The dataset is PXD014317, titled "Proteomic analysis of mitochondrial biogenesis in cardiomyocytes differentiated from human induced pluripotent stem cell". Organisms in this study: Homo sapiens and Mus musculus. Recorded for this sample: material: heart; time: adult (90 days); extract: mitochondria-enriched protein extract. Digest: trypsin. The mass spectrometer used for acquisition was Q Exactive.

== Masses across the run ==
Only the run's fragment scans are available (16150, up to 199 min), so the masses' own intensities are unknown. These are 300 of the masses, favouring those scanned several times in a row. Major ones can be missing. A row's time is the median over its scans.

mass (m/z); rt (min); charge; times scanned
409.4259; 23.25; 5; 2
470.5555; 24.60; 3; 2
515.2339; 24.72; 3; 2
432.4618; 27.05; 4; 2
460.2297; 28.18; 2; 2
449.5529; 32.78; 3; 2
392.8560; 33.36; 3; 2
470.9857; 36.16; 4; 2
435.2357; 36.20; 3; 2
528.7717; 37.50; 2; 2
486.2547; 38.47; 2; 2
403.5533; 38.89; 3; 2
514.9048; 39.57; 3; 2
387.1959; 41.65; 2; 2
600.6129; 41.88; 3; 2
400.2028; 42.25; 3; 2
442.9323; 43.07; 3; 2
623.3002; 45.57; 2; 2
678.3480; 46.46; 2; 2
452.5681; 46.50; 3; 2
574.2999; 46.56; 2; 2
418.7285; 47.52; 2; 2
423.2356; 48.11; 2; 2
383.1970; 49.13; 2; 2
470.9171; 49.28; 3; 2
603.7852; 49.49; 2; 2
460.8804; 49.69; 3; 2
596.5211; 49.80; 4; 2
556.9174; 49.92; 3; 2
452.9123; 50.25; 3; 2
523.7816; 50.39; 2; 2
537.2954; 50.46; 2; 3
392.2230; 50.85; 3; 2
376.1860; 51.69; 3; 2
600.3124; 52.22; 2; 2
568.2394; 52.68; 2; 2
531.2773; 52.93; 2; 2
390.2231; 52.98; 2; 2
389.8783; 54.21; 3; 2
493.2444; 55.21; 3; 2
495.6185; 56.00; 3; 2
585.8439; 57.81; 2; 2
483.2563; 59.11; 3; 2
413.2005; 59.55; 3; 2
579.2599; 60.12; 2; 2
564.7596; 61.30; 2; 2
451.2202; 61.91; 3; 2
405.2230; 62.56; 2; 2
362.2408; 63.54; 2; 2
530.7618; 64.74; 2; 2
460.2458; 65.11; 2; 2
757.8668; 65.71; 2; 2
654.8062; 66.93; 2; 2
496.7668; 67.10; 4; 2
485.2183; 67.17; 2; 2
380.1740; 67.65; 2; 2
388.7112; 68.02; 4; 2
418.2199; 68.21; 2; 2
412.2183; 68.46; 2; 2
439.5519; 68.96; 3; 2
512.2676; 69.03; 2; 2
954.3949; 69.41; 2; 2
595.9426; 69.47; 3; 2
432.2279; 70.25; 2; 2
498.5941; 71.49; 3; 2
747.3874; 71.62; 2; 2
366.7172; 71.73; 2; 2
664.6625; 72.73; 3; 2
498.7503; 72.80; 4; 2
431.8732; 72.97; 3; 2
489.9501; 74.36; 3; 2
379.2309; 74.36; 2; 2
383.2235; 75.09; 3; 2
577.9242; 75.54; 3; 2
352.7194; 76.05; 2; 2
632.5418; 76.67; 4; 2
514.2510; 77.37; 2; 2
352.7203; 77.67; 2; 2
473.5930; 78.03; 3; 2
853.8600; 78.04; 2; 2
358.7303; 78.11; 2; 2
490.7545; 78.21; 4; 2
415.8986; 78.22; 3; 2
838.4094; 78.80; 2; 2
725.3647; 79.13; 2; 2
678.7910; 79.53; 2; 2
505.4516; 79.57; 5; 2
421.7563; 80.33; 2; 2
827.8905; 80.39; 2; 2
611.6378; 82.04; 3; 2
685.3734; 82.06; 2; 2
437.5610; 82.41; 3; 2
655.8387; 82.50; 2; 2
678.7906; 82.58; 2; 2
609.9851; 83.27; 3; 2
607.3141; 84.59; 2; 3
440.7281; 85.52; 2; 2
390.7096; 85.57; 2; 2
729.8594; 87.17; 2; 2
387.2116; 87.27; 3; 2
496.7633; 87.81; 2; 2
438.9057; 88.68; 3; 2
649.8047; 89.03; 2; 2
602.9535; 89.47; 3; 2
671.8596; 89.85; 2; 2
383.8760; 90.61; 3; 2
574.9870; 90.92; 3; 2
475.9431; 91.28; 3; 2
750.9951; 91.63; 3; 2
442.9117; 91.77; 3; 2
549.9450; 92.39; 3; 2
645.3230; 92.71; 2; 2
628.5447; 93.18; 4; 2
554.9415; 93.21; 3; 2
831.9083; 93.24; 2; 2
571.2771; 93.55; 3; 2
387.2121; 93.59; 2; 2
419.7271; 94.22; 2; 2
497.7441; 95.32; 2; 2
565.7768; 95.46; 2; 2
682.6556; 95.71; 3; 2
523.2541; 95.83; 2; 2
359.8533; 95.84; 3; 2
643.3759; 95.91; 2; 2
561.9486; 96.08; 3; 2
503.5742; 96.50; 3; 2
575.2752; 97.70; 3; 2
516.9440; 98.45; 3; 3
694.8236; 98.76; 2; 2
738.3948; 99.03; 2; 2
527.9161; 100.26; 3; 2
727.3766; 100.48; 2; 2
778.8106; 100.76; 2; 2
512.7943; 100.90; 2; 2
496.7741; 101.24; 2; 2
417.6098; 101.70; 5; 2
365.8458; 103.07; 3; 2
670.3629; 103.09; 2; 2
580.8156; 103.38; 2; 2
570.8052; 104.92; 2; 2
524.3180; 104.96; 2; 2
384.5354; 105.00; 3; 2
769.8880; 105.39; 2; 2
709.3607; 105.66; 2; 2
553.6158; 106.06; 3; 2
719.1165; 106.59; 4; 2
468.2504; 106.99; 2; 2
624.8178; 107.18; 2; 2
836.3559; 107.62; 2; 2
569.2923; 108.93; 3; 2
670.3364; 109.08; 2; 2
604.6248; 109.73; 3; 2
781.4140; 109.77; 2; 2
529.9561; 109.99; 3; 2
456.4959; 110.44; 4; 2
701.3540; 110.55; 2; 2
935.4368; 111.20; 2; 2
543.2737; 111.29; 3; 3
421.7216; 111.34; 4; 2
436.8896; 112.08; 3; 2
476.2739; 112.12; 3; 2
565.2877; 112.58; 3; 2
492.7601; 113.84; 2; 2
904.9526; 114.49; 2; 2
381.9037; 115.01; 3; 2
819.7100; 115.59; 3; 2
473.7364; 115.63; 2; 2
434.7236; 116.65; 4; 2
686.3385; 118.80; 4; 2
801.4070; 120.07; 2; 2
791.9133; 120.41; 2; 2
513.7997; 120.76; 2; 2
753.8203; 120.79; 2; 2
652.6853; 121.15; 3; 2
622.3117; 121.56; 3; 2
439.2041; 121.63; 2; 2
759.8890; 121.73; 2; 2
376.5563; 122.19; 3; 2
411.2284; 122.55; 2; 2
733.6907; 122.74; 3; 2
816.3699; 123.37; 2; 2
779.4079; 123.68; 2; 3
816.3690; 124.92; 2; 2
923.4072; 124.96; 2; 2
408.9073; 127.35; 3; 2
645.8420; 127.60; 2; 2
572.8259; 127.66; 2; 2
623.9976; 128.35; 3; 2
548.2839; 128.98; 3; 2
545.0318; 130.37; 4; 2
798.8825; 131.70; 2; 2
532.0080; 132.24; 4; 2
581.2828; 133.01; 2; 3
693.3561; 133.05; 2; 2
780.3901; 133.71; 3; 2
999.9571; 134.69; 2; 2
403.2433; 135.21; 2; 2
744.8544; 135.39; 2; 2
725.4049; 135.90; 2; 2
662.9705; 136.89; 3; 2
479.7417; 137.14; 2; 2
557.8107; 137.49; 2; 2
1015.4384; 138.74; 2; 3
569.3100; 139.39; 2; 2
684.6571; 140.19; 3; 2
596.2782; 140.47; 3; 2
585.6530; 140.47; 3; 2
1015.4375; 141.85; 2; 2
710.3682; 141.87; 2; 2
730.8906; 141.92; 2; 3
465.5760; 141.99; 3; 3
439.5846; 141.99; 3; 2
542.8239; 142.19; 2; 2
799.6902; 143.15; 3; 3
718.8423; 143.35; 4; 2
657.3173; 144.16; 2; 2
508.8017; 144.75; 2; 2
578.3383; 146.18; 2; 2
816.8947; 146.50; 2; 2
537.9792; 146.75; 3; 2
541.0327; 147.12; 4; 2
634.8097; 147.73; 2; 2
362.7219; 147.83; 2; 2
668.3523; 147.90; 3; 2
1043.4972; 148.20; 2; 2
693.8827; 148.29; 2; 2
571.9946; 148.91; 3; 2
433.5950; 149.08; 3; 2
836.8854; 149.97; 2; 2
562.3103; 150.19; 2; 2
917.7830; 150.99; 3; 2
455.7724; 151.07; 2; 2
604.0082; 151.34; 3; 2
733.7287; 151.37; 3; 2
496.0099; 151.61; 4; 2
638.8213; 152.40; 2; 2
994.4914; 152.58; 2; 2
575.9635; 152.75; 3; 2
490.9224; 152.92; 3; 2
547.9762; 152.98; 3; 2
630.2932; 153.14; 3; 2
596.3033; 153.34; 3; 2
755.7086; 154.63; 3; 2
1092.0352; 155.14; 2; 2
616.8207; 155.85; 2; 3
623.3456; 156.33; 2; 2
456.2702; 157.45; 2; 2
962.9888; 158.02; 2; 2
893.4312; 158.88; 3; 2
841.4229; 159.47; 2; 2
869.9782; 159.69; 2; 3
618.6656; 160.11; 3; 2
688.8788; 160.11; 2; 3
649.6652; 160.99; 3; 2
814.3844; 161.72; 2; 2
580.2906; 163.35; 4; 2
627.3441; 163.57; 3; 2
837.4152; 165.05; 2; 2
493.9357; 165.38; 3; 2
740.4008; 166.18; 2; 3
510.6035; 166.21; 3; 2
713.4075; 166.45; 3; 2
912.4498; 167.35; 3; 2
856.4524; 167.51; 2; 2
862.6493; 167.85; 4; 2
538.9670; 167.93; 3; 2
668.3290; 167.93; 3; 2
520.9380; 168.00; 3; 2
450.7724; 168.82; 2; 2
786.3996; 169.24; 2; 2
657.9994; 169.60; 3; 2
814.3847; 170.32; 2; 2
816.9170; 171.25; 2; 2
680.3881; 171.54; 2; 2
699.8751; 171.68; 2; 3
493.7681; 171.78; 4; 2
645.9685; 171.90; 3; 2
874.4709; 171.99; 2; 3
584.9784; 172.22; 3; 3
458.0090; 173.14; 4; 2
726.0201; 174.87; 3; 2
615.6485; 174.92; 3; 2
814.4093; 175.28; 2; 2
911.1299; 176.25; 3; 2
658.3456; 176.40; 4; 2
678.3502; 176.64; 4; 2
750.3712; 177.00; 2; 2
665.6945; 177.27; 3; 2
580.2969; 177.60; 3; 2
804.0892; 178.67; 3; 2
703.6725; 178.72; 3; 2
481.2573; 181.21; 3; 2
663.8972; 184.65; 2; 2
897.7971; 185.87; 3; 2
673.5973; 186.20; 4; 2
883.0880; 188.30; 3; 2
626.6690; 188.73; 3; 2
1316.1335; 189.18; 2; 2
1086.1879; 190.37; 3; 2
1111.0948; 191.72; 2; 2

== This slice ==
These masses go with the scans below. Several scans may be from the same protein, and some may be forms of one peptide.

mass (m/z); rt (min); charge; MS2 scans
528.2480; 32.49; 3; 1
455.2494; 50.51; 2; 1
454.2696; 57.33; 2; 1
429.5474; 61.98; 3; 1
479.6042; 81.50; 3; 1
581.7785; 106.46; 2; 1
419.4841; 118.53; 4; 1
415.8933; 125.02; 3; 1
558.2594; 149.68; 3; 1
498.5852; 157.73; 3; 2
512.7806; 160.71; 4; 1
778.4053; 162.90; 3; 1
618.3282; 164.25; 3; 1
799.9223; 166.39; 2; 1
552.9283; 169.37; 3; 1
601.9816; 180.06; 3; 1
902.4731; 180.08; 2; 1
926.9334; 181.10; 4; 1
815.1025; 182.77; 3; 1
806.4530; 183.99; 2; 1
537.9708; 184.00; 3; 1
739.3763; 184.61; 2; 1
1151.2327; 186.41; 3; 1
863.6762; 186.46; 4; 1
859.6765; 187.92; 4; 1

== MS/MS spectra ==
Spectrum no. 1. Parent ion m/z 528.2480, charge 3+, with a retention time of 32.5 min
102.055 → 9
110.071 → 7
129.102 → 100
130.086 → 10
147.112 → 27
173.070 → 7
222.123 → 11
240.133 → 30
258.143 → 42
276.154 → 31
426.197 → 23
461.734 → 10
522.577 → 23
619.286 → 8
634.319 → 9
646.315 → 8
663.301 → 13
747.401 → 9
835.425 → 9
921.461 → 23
Potential peptides:
* KEKEM[Oxidation]QM[Oxidation]ELQEK | 90%
Identified fragments: E immonium (102.055), y1-H2O (129.102), y1-NH3 (130.086), y1 (147.112), b2-H2O (240.133), b2 (258.143), y2 (276.154), precursor-NH3+++ (522.577), y10++ (663.301)

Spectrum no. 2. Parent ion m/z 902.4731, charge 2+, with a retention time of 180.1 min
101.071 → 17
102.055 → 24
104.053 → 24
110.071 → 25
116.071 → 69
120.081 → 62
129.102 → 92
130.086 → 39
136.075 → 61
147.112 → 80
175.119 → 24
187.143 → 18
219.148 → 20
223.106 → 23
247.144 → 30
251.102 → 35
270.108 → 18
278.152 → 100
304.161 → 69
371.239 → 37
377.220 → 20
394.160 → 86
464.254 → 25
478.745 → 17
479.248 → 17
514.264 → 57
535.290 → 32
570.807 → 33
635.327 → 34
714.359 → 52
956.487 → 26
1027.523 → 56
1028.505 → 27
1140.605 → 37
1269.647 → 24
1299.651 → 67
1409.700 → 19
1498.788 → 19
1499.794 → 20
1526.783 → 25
Potential peptides:
* TIRPMDIEAIEASVMK | 99%
Identified fragments: E immonium (102.055), M immonium (104.053), y1-H2O (129.102), y1-NH3 (130.086), y1 (147.112), a2 (187.143), y2 (278.152), b3 (371.239), y3 (377.220), y4 (464.254), b8++ (478.745), b8++ isotope (479.248), b9++ (514.264), y5 (535.290), b10++ (570.807), b11++ (635.327), b6 (714.359), b8 (956.487), b9 (1027.523), b10 (1140.605), b11 (1269.647), b13-H2O (1409.700), a14 (1498.788), a14 isotope (1499.794), b14 (1526.783)

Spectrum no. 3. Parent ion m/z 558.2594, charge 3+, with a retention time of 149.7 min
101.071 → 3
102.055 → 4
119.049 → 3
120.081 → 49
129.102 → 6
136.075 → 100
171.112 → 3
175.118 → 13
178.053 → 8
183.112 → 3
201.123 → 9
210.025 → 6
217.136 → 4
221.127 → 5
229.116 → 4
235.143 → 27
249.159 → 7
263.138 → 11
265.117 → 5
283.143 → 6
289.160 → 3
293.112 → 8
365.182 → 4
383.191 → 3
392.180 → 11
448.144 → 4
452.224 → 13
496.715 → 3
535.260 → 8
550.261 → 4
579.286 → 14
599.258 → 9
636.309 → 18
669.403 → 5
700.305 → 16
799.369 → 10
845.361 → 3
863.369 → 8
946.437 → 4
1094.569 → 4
Potential peptides:
* VYEVATFYTM[Oxidation]YNR | 99%
Identified fragments: E immonium (102.055), F immonium (120.081), Y immonium (136.075), internal VA (171.112), y1 (175.118), internal EV-CO (201.123), internal EV (229.116), a2 (235.143), b2 (263.138), internal YT (265.117), y2 (289.160), internal YE (293.112), b3 (392.180), y3 (452.224), y7-H2O++ (496.715), y4-CH4SO (535.260), y4 (599.258), y5-CH4SO (636.309), y5 (700.305), y6-CH4SO (799.369), y6-H2O (845.361), y6 (863.369), y7-CH4SO (946.437)

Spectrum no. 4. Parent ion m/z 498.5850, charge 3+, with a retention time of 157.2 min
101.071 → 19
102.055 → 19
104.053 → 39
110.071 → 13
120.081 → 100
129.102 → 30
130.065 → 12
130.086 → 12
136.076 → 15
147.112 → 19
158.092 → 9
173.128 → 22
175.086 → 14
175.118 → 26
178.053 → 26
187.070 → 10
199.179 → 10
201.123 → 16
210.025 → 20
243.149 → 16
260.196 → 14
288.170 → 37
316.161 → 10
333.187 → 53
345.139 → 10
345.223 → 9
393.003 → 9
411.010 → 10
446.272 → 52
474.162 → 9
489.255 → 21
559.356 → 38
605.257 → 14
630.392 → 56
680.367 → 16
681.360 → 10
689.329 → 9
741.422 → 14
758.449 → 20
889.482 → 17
Potential peptides:
* ISADAM[Oxidation]MQALLGTR | 98%
Identified fragments: Q immonium (101.071), M immonium (104.053), y1-NH3 (158.092), a2 (173.128), y1 (175.118), internal AD (187.070), b2 (201.123), y3-NH3 (316.161), y3 (333.187), internal SADA (345.139), y4 (446.272), y5 (559.356), b6 (605.257), y6 (630.392), y7-NH3 (741.422), y7 (758.449), y8 (889.482)

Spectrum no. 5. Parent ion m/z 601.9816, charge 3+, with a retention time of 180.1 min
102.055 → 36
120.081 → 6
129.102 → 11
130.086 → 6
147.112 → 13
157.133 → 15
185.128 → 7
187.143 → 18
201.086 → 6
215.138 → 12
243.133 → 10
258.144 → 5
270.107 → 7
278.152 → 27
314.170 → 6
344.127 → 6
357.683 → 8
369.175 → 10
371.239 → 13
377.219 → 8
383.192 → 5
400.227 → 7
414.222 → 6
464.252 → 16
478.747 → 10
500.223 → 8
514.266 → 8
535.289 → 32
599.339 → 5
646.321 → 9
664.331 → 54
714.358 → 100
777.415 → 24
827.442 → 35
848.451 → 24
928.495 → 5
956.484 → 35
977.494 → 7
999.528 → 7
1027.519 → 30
Same neutral mass as scan 2, in a different charge state and at about the same time. Shared peaks include that scan's b8++, b9, b9++, y1, y2, y3, y4 and y5.
Potential peptides:
* TIRPMDIEAIEASVMK | 99%
Identified fragments: E immonium (102.055), y1-H2O (129.102), y1-NH3 (130.086), y1 (147.112), internal AI-CO (157.133), internal AI (185.128), a2 (187.143), internal EA (201.086), b2 (215.138), internal IE (243.133), internal ASV (258.144), y2 (278.152), internal IEA (314.170), internal PMD (344.127), b6++ (357.683), b3 (371.239), y3 (377.219), b7++ (414.222), y4 (464.252), b8++ (478.747), internal RPMD (500.223), b9++ (514.266), y5 (535.289), y6-H2O (646.321), y6 (664.331), b6 (714.358), y7 (777.415), b7 (827.442), y8 (848.451), a8 (928.495), b8 (956.484), y9 (977.494), a9 (999.528), b9 (1027.519)

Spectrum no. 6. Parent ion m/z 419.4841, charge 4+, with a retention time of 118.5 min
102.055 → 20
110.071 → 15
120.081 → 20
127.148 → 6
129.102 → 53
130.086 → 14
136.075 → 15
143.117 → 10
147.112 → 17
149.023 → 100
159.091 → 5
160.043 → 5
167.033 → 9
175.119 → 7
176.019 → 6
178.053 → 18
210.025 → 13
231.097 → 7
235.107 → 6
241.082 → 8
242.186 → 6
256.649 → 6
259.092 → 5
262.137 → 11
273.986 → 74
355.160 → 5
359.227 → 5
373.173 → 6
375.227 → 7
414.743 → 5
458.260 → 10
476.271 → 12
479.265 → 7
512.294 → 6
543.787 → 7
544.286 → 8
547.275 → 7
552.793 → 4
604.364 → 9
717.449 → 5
Potential peptides:
* LKSEIEEELKTLDK | 99%
Identified fragments: E immonium (102.055), y1-H2O (129.102), y1-NH3 (130.086), y1 (147.112), b2 (242.186), y2 (262.137), y6++ (359.227), y3 (375.227), y7-H2O++ (414.743), b4 (458.260), y4 (476.271), y8-H2O++ (479.265), y9-H2O++ (543.787), y9-H2O++ isotope (544.286), y9++ (552.793), y5 (604.364), y6 (717.449)

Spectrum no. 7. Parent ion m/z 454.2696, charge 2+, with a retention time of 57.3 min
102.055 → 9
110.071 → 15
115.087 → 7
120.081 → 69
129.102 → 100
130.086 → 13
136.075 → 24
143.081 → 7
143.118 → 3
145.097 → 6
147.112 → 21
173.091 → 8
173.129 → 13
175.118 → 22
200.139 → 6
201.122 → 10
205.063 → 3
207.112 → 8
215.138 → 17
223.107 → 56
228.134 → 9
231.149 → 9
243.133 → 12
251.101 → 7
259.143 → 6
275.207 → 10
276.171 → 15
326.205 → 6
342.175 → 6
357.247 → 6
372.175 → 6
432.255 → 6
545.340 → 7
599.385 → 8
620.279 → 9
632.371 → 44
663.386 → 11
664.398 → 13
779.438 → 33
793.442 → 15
Potential peptides:
* KFSIVGTR | 90%
* KFSIEKR | 5%
More than one peptide fits the precursor and some of the fragments.
Identified fragments under the best match: F immonium (120.081), y1 (175.118), b2-NH3 (259.143), b2 (276.171), y4 (432.255), y5 (545.340), b6 (632.371), y7 (779.438)

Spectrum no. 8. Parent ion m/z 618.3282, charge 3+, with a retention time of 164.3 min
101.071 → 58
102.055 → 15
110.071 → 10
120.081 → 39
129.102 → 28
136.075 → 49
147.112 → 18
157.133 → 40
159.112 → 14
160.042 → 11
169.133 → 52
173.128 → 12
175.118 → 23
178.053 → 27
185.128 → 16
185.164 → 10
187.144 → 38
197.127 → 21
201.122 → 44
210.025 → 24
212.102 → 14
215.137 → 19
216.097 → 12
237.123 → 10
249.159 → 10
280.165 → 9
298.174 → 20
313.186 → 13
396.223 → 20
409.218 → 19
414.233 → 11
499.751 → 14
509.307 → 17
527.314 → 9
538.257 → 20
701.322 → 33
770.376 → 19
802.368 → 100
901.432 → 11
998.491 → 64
Potential peptides:
* ALQTILSQPVTYEAYR | 99%
Identified fragments: Q immonium (101.071), E immonium (102.055), Y immonium (136.075), a2 (157.133), internal PV-CO (169.133), internal LS-CO (173.128), y1 (175.118), b2 (185.128), internal TI-CO (187.144), internal PV (197.127), internal LS (201.122), internal TI (215.137), internal SQ (216.097), internal PVT-H2O (280.165), internal PVT (298.174), b3 (313.186), b4-H2O (396.223), y3 (409.218), b4 (414.233), y8++ (499.751), b5-H2O (509.307), b5 (527.314), y4 (538.257), y5 (701.322), y6 (802.368), y7 (901.432), y8 (998.491)

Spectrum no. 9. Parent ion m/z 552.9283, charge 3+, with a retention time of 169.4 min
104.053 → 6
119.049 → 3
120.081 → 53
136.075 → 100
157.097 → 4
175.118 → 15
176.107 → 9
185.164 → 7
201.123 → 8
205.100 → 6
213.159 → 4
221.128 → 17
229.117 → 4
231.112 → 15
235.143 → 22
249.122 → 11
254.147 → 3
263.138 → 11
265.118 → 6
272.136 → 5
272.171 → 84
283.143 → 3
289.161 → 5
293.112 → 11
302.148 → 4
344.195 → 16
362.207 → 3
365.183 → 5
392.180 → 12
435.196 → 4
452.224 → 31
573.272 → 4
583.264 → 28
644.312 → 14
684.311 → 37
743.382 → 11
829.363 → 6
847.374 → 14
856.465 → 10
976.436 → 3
Against scan 3, this peptide measures about 15.99 Da lighter. Recurring here: that scan's b2, b3, y1, y2 and y3. Shifted by that mass: that scan's y4 to 583.264, y5 to 684.311, y6 to 847.374.
Potential peptides:
* VYEVATFYTMYNR | 99%
Identified fragments: M immonium (104.053), F immonium (120.081), Y immonium (136.075), y1 (175.118), internal EV-CO (201.123), internal TF-CO (221.128), internal EV (229.117), internal TF-H2O (231.112), a2 (235.143), internal TF (249.122), b2 (263.138), internal YT (265.118), y2-NH3 (272.136), y2 (289.161), internal YE (293.112), b3 (392.180), y3-NH3 (435.196), y3 (452.224), y4 (583.264), y5 (684.311), y6-H2O (829.363), y6 (847.374), y7-H2O (976.436)

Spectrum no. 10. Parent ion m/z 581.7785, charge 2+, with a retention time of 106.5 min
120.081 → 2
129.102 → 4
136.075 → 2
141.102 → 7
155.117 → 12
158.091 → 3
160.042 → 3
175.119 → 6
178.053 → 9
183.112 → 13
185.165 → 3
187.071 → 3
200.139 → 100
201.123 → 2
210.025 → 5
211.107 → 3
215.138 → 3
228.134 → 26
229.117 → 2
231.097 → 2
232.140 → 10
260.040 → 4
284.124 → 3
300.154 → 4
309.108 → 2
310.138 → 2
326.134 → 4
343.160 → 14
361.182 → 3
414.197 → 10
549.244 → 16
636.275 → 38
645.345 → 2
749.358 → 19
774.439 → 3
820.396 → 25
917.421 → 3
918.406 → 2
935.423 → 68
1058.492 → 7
Potential peptides:
* NIDALSGMEGR | 99%
Identified fragments: y1-NH3 (158.091), y1 (175.119), internal LS-H2O (183.112), internal DA (187.071), a2 (200.139), internal LS (201.123), b2-NH3 (211.107), b2 (228.134), internal ID (229.117), y2 (232.140), internal IDA (300.154), b3-NH3 (326.134), b3 (343.160), y3 (361.182), b4 (414.197), y5 (549.244), y6 (636.275), y7 (749.358), y8 (820.396), y9 (935.423)

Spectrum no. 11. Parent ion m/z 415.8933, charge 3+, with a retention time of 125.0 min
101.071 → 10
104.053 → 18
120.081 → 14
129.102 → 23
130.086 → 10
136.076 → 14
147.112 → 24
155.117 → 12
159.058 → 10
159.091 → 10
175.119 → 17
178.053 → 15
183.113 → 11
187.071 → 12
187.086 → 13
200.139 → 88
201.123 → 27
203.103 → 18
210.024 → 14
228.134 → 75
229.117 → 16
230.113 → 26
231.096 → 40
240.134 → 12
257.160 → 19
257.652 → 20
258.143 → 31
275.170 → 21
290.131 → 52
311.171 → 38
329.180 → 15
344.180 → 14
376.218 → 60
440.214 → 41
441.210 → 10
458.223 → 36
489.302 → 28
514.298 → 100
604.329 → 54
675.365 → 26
Potential peptides:
* NITEIADLTQK | 99%
Identified fragments: Q immonium (101.071), y1-H2O (129.102), y1-NH3 (130.086), y1 (147.112), internal AD (187.071), a2 (200.139), internal DL-CO (201.123), internal TE-CO (203.103), b2 (228.134), internal DL (229.117), internal TQ (230.113), internal TE (231.096), y2-H2O (257.160), y2-NH3 (258.143), y2 (275.170), b3-H2O (311.171), b3 (329.180), internal ITE (344.180), y3 (376.218), b4-H2O (440.214), b4 (458.223), y4 (489.302), y5 (604.329), y6 (675.365)

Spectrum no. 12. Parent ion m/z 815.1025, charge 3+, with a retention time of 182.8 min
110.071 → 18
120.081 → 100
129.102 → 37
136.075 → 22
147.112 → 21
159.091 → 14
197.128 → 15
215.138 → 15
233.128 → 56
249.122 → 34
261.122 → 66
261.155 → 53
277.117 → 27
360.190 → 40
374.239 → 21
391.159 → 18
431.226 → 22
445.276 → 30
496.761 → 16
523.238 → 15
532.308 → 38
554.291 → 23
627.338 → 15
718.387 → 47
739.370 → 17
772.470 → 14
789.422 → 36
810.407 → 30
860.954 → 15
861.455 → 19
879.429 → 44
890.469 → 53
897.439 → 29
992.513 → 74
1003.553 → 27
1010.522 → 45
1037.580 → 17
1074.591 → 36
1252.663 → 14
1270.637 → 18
Potential peptides:
* SLTHTQAASLPYVALTAWSAINK | 99%
Identified fragments: H immonium (110.071), y1-H2O (129.102), Y immonium (136.075), y1 (147.112), W immonium (159.091), internal LT-H2O (197.128), internal LT (215.138), internal PY-CO (233.128), internal PY (261.122), y2 (261.155), internal PYV (360.190), y3 (374.239), internal PYVA (431.226), y4 (445.276), b10-H2O++ (496.761), y5 (532.308), b11++ (554.291), y6 (718.387), b7 (739.370), y7 (789.422), b8 (810.407), b9-H2O (879.429), y8 (890.469), b9 (897.439), b10-H2O (992.513), y9 (1003.553), b10 (1010.522), y10 (1074.591), b12 (1270.637)

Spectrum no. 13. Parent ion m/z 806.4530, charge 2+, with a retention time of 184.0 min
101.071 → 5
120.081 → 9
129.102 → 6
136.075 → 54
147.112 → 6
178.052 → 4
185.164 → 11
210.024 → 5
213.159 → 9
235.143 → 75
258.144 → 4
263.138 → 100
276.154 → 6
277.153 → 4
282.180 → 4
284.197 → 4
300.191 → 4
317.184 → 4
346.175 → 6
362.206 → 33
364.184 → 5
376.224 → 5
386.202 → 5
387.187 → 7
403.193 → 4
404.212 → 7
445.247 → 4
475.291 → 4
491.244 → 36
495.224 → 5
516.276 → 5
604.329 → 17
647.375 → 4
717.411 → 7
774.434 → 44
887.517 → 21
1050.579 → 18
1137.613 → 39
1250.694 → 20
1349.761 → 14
Potential peptides:
* YVVLSYLGLLSQEK | 99%
Identified fragments: Q immonium (101.071), y1-H2O (129.102), Y immonium (136.075), y1 (147.112), internal VL-CO (185.164), internal VL (213.159), a2 (235.143), y2-H2O (258.144), b2 (263.138), y2 (276.154), internal YL (277.153), internal VLS-H2O (282.180), internal LGL (284.197), internal VLS (300.191), internal LSY-H2O (346.175), b3 (362.206), internal LSY (364.184), y3-H2O (386.202), y3-NH3 (387.187), y3 (404.212), b4 (475.291), y4 (491.244), y5 (604.329), y6 (717.411), y7 (774.434), y8 (887.517), y9 (1050.579), y10 (1137.613), y11 (1250.694), y12 (1349.761)

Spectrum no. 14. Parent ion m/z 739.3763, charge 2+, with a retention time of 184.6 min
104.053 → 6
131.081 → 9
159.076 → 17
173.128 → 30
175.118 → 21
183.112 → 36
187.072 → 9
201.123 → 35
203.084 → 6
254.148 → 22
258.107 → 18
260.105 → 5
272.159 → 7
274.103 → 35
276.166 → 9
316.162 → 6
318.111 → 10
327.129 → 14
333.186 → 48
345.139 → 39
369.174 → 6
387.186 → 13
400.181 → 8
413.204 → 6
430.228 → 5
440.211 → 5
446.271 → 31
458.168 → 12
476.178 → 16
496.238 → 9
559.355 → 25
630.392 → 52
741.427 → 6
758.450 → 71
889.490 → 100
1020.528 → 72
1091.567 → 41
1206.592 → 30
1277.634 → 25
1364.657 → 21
Relative to scan 4, the neutral mass is about 16.00 Da lighter. Recurring here: scan 4's b2, y1, y3, y4, y5, y6, y7 and y8.
Potential peptides:
* ISADAMMQALLGTR | 99%
Identified fragments: M immonium (104.053), internal SA-CO (131.081), internal SA (159.076), a2 (173.128), y1 (175.118), b2-H2O (183.112), internal AD (187.072), b2 (201.123), internal AM (203.084), b3-H2O (254.148), internal ADA (258.107), internal MQ (260.105), b3 (272.159), internal SAD (274.103), y2 (276.166), y3-NH3 (316.162), internal DAM (318.111), y3 (333.186), internal SADA (345.139), b4-H2O (369.174), b4 (387.186), b5-H2O (440.211), y4 (446.271), y5 (559.355), y6 (630.392), y7-NH3 (741.427), y7 (758.450), y8 (889.490), y9 (1020.528), y10 (1091.567), y11 (1206.592), y12 (1277.634), y13 (1364.657)

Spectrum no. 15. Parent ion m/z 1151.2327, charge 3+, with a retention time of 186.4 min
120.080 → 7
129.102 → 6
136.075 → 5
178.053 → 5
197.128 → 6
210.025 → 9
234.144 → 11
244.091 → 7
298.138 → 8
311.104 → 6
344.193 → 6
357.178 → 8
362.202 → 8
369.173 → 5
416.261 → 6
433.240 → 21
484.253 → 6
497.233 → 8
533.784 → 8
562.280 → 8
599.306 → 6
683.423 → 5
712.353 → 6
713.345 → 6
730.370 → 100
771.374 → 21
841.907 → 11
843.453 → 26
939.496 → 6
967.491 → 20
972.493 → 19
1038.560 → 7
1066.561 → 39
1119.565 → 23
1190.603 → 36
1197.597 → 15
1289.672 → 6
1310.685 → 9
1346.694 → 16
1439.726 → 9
Potential peptides:
* SAIRDNNPVVMLENELM[Oxidation]YGVAFELPAEAQSK | 99%
Identified fragments: F immonium (120.080), y1-H2O (129.102), Y immonium (136.075), internal PV (197.128), y2 (234.144), internal EN (244.091), internal PAE (298.138), internal M[Oxidation]Y (311.104), y3-H2O (344.193), y7-NH3++ (357.178), y3 (362.202), internal PAEA (369.173), y4 (433.240), b9++ (484.253), internal PAEAQ (497.233), b10++ (533.784), y5 (562.280), b11++ (599.306), y7-H2O (712.353), y7-NH3 (713.345), y7 (730.370), b7 (771.374), b15++ (841.907), y8 (843.453), a9 (939.496), b9 (967.491), y9 (972.493), a10 (1038.560), b10 (1066.561), y10 (1119.565), y11 (1190.603), b11 (1197.597), y12 (1289.672), b12 (1310.685), y13 (1346.694), b13 (1439.726)

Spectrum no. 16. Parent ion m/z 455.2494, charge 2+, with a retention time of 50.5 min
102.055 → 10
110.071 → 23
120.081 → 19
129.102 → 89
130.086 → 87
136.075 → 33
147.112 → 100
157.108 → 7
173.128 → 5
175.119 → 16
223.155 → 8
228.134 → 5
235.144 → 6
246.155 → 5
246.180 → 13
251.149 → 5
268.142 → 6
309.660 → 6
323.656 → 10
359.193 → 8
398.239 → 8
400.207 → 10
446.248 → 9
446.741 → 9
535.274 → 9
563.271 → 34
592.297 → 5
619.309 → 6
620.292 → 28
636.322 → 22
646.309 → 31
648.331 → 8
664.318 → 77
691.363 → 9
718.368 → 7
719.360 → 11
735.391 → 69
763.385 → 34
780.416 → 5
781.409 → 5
Potential peptides:
* RWGYTVK | 99%
Identified fragments: y1-H2O (129.102), y1-NH3 (130.086), Y immonium (136.075), y1 (147.112), y2 (246.180), b5-H2O++ (323.656), b3 (400.207), precursor-H2O++ (446.248), a4 (535.274), b4 (563.271), a5 (636.322), b5-H2O (646.309), b5 (664.318), a6 (735.391), b6 (763.385)

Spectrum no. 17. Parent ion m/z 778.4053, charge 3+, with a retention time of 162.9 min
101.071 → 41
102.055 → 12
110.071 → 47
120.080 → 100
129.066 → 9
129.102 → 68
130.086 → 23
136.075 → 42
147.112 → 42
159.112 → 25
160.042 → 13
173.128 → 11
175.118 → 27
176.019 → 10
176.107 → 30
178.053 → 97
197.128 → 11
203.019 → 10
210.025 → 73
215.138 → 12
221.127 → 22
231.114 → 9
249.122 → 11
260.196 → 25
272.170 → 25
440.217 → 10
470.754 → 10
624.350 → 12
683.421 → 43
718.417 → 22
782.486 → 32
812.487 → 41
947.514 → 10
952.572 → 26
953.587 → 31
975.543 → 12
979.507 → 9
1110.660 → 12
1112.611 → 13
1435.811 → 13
Potential peptides:
* FTQNM[Oxidation]M[Oxidation]LPIIHYPNEVIIK | 90%
Identified fragments: Q immonium (101.071), E immonium (102.055), H immonium (110.071), F immonium (120.080), y1-H2O (129.102), y1-NH3 (130.086), Y immonium (136.075), y1 (147.112), a2 (221.127), b2-H2O (231.114), b2 (249.122), y2 (260.196), internal PIIHY (624.350), y12++ (718.417), y7 (812.487), y8 (975.543), y9 (1112.611), y12 (1435.811)

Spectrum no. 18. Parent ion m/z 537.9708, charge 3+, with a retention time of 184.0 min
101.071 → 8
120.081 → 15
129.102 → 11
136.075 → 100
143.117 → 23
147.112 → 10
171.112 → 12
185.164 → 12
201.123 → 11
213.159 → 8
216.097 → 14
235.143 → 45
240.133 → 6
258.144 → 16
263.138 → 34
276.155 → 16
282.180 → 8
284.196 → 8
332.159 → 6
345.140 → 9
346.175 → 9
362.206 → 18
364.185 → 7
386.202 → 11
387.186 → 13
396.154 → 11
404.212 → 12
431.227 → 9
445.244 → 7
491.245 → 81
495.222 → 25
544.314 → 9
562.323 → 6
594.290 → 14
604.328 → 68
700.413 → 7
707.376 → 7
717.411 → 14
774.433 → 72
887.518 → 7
The same neutral mass as scan 13, at another charge and at about the same time. The peaks in common include that scan's y1, y2, y3, y4, y5, y6, y7 and y8.
Potential peptides:
* YVVLSYLGLLSQEK | 99%
Identified fragments: Q immonium (101.071), y1-H2O (129.102), Y immonium (136.075), internal LG-CO (143.117), y1 (147.112), internal LG (171.112), internal VL-CO (185.164), internal LS (201.123), internal VL (213.159), internal SQ (216.097), a2 (235.143), y2-H2O (258.144), b2 (263.138), y2 (276.155), internal LGL (284.196), internal SQE (345.140), internal LSY-H2O (346.175), b3 (362.206), internal LSY (364.185), y3-H2O (386.202), y3-NH3 (387.186), y3 (404.212), y4 (491.245), b5-H2O (544.314), b5 (562.323), y5 (604.328), b6-H2O (707.376), y6 (717.411), y7 (774.433), y8 (887.518)

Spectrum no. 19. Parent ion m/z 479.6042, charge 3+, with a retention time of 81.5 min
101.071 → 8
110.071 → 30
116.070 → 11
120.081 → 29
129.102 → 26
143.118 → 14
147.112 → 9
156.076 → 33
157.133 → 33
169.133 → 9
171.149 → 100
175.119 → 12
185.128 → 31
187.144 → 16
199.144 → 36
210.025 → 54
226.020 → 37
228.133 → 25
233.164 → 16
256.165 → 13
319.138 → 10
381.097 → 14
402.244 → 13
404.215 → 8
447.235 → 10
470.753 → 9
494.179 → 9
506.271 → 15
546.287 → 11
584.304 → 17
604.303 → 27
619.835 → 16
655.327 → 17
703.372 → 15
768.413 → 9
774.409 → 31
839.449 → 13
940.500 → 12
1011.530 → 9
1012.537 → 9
Potential peptides:
* VVAGVATALAHKYH | 99%
Identified fragments: H immonium (110.071), y1 (156.076), internal AL-CO (157.133), a2 (171.149), internal AL (185.128), b2 (199.144), internal VAG (228.133), internal ALA (256.165), y2 (319.138), y3 (447.235), y8++ (470.753), y9++ (506.271), y12++ (619.835), y5 (655.327), y6 (768.413), y7 (839.449), y8 (940.500), y9 (1011.530), y9 isotope (1012.537)

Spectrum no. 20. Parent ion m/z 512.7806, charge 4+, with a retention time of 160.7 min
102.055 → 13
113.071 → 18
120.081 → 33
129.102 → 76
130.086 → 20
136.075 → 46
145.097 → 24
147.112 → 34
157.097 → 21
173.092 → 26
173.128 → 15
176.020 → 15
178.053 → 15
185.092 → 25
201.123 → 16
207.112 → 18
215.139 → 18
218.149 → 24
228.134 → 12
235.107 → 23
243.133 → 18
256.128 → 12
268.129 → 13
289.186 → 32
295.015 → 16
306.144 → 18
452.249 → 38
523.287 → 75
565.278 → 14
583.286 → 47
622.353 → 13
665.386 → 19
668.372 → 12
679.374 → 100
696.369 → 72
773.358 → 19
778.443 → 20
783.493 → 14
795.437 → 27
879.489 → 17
Potential peptides:
* KGFSYLVTATTTVGVAYAAK | 99%
Identified fragments: F immonium (120.081), y1-H2O (129.102), y1-NH3 (130.086), Y immonium (136.075), y3++ (145.097), y1 (147.112), internal VG (157.097), internal TA (173.092), y2-NH3 (201.123), internal FS-CO (207.112), y2 (218.149), internal GVA (228.134), internal FS (235.107), y3 (289.186), internal AYA (306.144), y4 (452.249), y5 (523.287), b5-H2O (565.278), b5 (583.286), y6 (622.353), a6 (668.372), y7 (679.374), b6 (696.369), y8 (778.443), b7 (795.437), y9 (879.489)

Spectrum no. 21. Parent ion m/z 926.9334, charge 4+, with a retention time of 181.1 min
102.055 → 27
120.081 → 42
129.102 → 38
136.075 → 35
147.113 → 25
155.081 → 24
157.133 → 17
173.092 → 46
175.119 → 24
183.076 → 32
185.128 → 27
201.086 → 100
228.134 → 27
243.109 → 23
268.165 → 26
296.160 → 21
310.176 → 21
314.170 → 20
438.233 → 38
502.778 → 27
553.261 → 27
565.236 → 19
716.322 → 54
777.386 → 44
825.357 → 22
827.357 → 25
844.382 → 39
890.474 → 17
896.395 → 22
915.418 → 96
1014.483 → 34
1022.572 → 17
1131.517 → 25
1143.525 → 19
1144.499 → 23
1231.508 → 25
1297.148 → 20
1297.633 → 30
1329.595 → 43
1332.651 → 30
Potential peptides:
* EAINQGM[Oxidation]DEELERDEKVFLLGEEVAQYDGAYK | 90%
Identified fragments: a1 (102.055), F immonium (120.081), y1-H2O (129.102), Y immonium (136.075), y1 (147.113), internal AI-CO (157.133), a2 (173.092), b2-H2O (183.076), internal AI (185.128), b2 (201.086), internal IN (228.134), internal NQ (243.109), b3-H2O (296.160), y2 (310.176), b3 (314.170), y4 (438.233), y5 (553.261), y6 (716.322), y20+++ (777.386), y7-NH3 (827.357), y7 (844.382), y8 (915.418), y9 (1014.483), y10 (1143.525), y12 (1329.595)

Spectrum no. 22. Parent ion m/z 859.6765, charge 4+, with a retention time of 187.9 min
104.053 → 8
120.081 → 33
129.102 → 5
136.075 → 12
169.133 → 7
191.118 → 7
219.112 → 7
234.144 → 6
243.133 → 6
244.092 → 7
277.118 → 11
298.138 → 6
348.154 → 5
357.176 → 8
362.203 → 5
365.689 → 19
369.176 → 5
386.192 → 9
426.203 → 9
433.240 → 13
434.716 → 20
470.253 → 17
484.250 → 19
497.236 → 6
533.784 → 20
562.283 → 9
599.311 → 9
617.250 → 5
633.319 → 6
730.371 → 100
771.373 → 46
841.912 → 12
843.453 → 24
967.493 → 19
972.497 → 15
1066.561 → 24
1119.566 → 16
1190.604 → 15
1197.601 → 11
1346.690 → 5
Against scan 15, this peptide measures about 16.00 Da lighter. The peaks in common include scan 15's y4, y5, y7, y8, y9, y10, y11 and y13.
Potential peptides:
* SAIRDNNPVVMLENELMYGVAFELPAEAQSK | 99%
Identified fragments: M immonium (104.053), F immonium (120.081), y1-H2O (129.102), Y immonium (136.075), internal AF-CO (191.118), internal AF (219.112), y2 (234.144), internal LE (243.133), internal EN (244.092), internal FE (277.118), internal PAE (298.138), internal AFE (348.154), y7-NH3++ (357.176), y3 (362.203), y7++ (365.689), internal PAEA (369.176), b7++ (386.192), b8-NH3++ (426.203), y4 (433.240), b8++ (434.716), b9++ (484.250), internal PAEAQ (497.236), b10++ (533.784), y5 (562.283), y6 (633.319), y7 (730.371), b7 (771.373), b15++ (841.912), y8 (843.453), b9 (967.493), y9 (972.497), b10 (1066.561), y10 (1119.566), y11 (1190.604), b11 (1197.601), y13 (1346.690)

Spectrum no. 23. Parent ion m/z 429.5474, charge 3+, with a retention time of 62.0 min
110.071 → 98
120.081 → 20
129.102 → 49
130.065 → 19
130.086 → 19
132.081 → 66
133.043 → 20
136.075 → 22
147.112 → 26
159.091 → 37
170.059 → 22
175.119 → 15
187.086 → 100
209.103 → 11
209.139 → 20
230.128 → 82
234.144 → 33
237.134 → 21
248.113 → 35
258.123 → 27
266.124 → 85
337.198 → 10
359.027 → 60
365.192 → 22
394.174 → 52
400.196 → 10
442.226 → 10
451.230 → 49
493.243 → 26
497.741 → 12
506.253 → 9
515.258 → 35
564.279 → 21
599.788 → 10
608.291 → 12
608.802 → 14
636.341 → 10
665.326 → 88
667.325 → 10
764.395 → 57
Potential peptides:
* AWGAHVTAVC[Carbamidomethyl]SK | 99%
Identified fragments: H immonium (110.071), y1-H2O (129.102), y1-NH3 (130.086), C(cam) immonium (133.043), y1 (147.112), W immonium (159.091), internal AH (209.103), internal HV-CO (209.139), a2 (230.128), y2 (234.144), internal HV (237.134), b2 (258.123), internal GAH (266.124), internal GAHV (365.192), y3 (394.174), y8-H2O++ (442.226), y8++ (451.230), y4 (493.243), y10-H2O++ (506.253), y10++ (515.258), y5 (564.279), y11-NH3++ (599.788), y6 (665.326), y7 (764.395)

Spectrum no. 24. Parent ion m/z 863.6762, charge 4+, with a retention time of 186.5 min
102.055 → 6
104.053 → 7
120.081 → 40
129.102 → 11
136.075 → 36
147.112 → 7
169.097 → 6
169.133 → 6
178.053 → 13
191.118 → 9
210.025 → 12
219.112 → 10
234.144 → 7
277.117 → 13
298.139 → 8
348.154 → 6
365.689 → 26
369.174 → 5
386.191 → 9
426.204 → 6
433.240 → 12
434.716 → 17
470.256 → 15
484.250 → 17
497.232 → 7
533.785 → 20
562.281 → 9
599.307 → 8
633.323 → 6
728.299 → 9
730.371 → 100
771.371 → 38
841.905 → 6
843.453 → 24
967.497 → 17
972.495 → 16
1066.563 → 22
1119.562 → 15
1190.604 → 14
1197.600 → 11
Same neutral mass as scan 15, in a different charge state and at about the same time. The peaks in common include that scan's y2, y4, y5, y7, y8, y9, y10 and y11.
Potential peptides:
* SAIRDNNPVVMLENELM[Oxidation]YGVAFELPAEAQSK | 98%
Identified fragments: E immonium (102.055), M immonium (104.053), F immonium (120.081), y1-H2O (129.102), Y immonium (136.075), y1 (147.112), internal PA (169.097), internal AF-CO (191.118), internal AF (219.112), y2 (234.144), internal FE (277.117), internal PAE (298.139), internal AFE (348.154), y7++ (365.689), internal PAEA (369.174), b7++ (386.191), b8-NH3++ (426.204), y4 (433.240), b8++ (434.716), b9++ (484.250), internal PAEAQ (497.232), b10++ (533.785), y5 (562.281), b11++ (599.307), y6 (633.323), y7 (730.371), b7 (771.371), b15++ (841.905), y8 (843.453), b9 (967.497), y9 (972.495), b10 (1066.563), y10 (1119.562), y11 (1190.604), b11 (1197.600)

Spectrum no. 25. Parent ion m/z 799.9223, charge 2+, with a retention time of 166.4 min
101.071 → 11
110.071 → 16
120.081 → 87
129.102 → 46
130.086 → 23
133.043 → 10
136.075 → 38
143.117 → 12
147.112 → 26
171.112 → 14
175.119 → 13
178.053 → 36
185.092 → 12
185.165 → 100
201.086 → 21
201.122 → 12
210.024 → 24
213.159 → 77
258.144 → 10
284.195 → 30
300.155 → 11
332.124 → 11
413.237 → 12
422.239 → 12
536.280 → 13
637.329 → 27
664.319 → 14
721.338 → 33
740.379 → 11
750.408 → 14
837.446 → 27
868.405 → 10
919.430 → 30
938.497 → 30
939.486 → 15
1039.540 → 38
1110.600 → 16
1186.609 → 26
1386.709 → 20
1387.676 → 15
Potential peptides:
* LVAEFTTSLTNFQK | 99%
Identified fragments: Q immonium (101.071), F immonium (120.081), y1-H2O (129.102), y1-NH3 (130.086), internal VA-CO (143.117), y1 (147.112), internal VA (171.112), a2 (185.165), internal AE (201.086), internal SL (201.122), b2 (213.159), y2-NH3 (258.144), b3 (284.195), internal VAE (300.155), b4 (413.237), y3 (422.239), y4 (536.280), y5 (637.329), y6 (750.408), y7 (837.446), y8 (938.497), y9 (1039.540), y10 (1186.609)

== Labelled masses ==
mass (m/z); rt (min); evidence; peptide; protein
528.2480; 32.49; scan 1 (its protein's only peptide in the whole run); KEKEM[Oxidation]QM[Oxidation]ELQEK; Styxl2 (rests on one peptide)
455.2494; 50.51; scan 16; RWGYTVK; Oat
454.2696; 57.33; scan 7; KFSIVGTR; Tmod1
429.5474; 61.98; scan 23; AWGAHVTAVC[Carbamidomethyl]SK; Rtn4ip1
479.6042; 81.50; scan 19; VVAGVATALAHKYH; Hbb-b1 (or a close relative)
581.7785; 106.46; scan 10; NIDALSGMEGR; Tnni3
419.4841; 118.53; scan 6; LKSEIEEELKTLDK; Bcl2l13
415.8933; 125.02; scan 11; NITEIADLTQK; Tnni3
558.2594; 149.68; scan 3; VYEVATFYTM[Oxidation]YNR; Ndufv2
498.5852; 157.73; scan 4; ISADAM[Oxidation]MQALLGTR; Tnni3
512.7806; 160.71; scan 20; KGFSYLVTATTTVGVAYAAK; Uqcrfs1
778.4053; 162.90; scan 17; FTQNM[Oxidation]M[Oxidation]LPIIHYPNEVIIK; Rtn4ip1
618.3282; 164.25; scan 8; ALQTILSQPVTYEAYR; Bcl2l13
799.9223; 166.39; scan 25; LVAEFTTSLTNFQK; STX7
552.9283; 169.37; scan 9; VYEVATFYTMYNR; Ndufv2
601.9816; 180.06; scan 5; TIRPMDIEAIEASVMK; Pdhb
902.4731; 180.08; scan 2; TIRPMDIEAIEASVMK; Pdhb
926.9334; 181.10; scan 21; EAINQGM[Oxidation]DEELERDEKVFLLGEEVAQYDGAYK; Pdhb
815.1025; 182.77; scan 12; SLTHTQAASLPYVALTAWSAINK; Rtn4ip1
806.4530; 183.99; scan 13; YVVLSYLGLLSQEK; Bcl2l13
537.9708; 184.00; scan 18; YVVLSYLGLLSQEK; Bcl2l13
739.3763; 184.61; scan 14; ISADAMMQALLGTR; Tnni3
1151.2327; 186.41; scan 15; SAIRDNNPVVMLENELM[Oxidation]YGVAFELPAEAQSK; Pdhb
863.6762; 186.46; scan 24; SAIRDNNPVVMLENELM[Oxidation]YGVAFELPAEAQSK; Pdhb
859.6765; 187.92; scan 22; SAIRDNNPVVMLENELMYGVAFELPAEAQSK; Pdhb

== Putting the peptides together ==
- Scans 2, 5, 15, 21, 22 and 24: 3 peptides of Pyruvate dehydrogenase E1 component subunit beta, mitochondrial (Pdhb, Q9D051). These scans cover residues 37-68, 189-219 and 270-285 of its 359 residues.
- Scans 4, 10, 11 and 14: 3 peptides of Troponin I, cardiac muscle (Tnni3, P48787). These scans cover residues 122-132, 150-163 and 195-205 of its 211 residues.
- Scans 6, 8, 13 and 18: 3 peptides of Bcl-2-like protein 13 (Bcl2l13, P59017). These scans cover residues 17-30, 56-69 and 119-134 of its 434 residues.
- Scans 12, 17 and 23: 3 peptides of NAD(P)H oxidoreductase RTN4IP1, mitochondrial (Rtn4ip1, Q924D0). These scans cover residues 59-77, 172-194 and 227-238 of its 396 residues.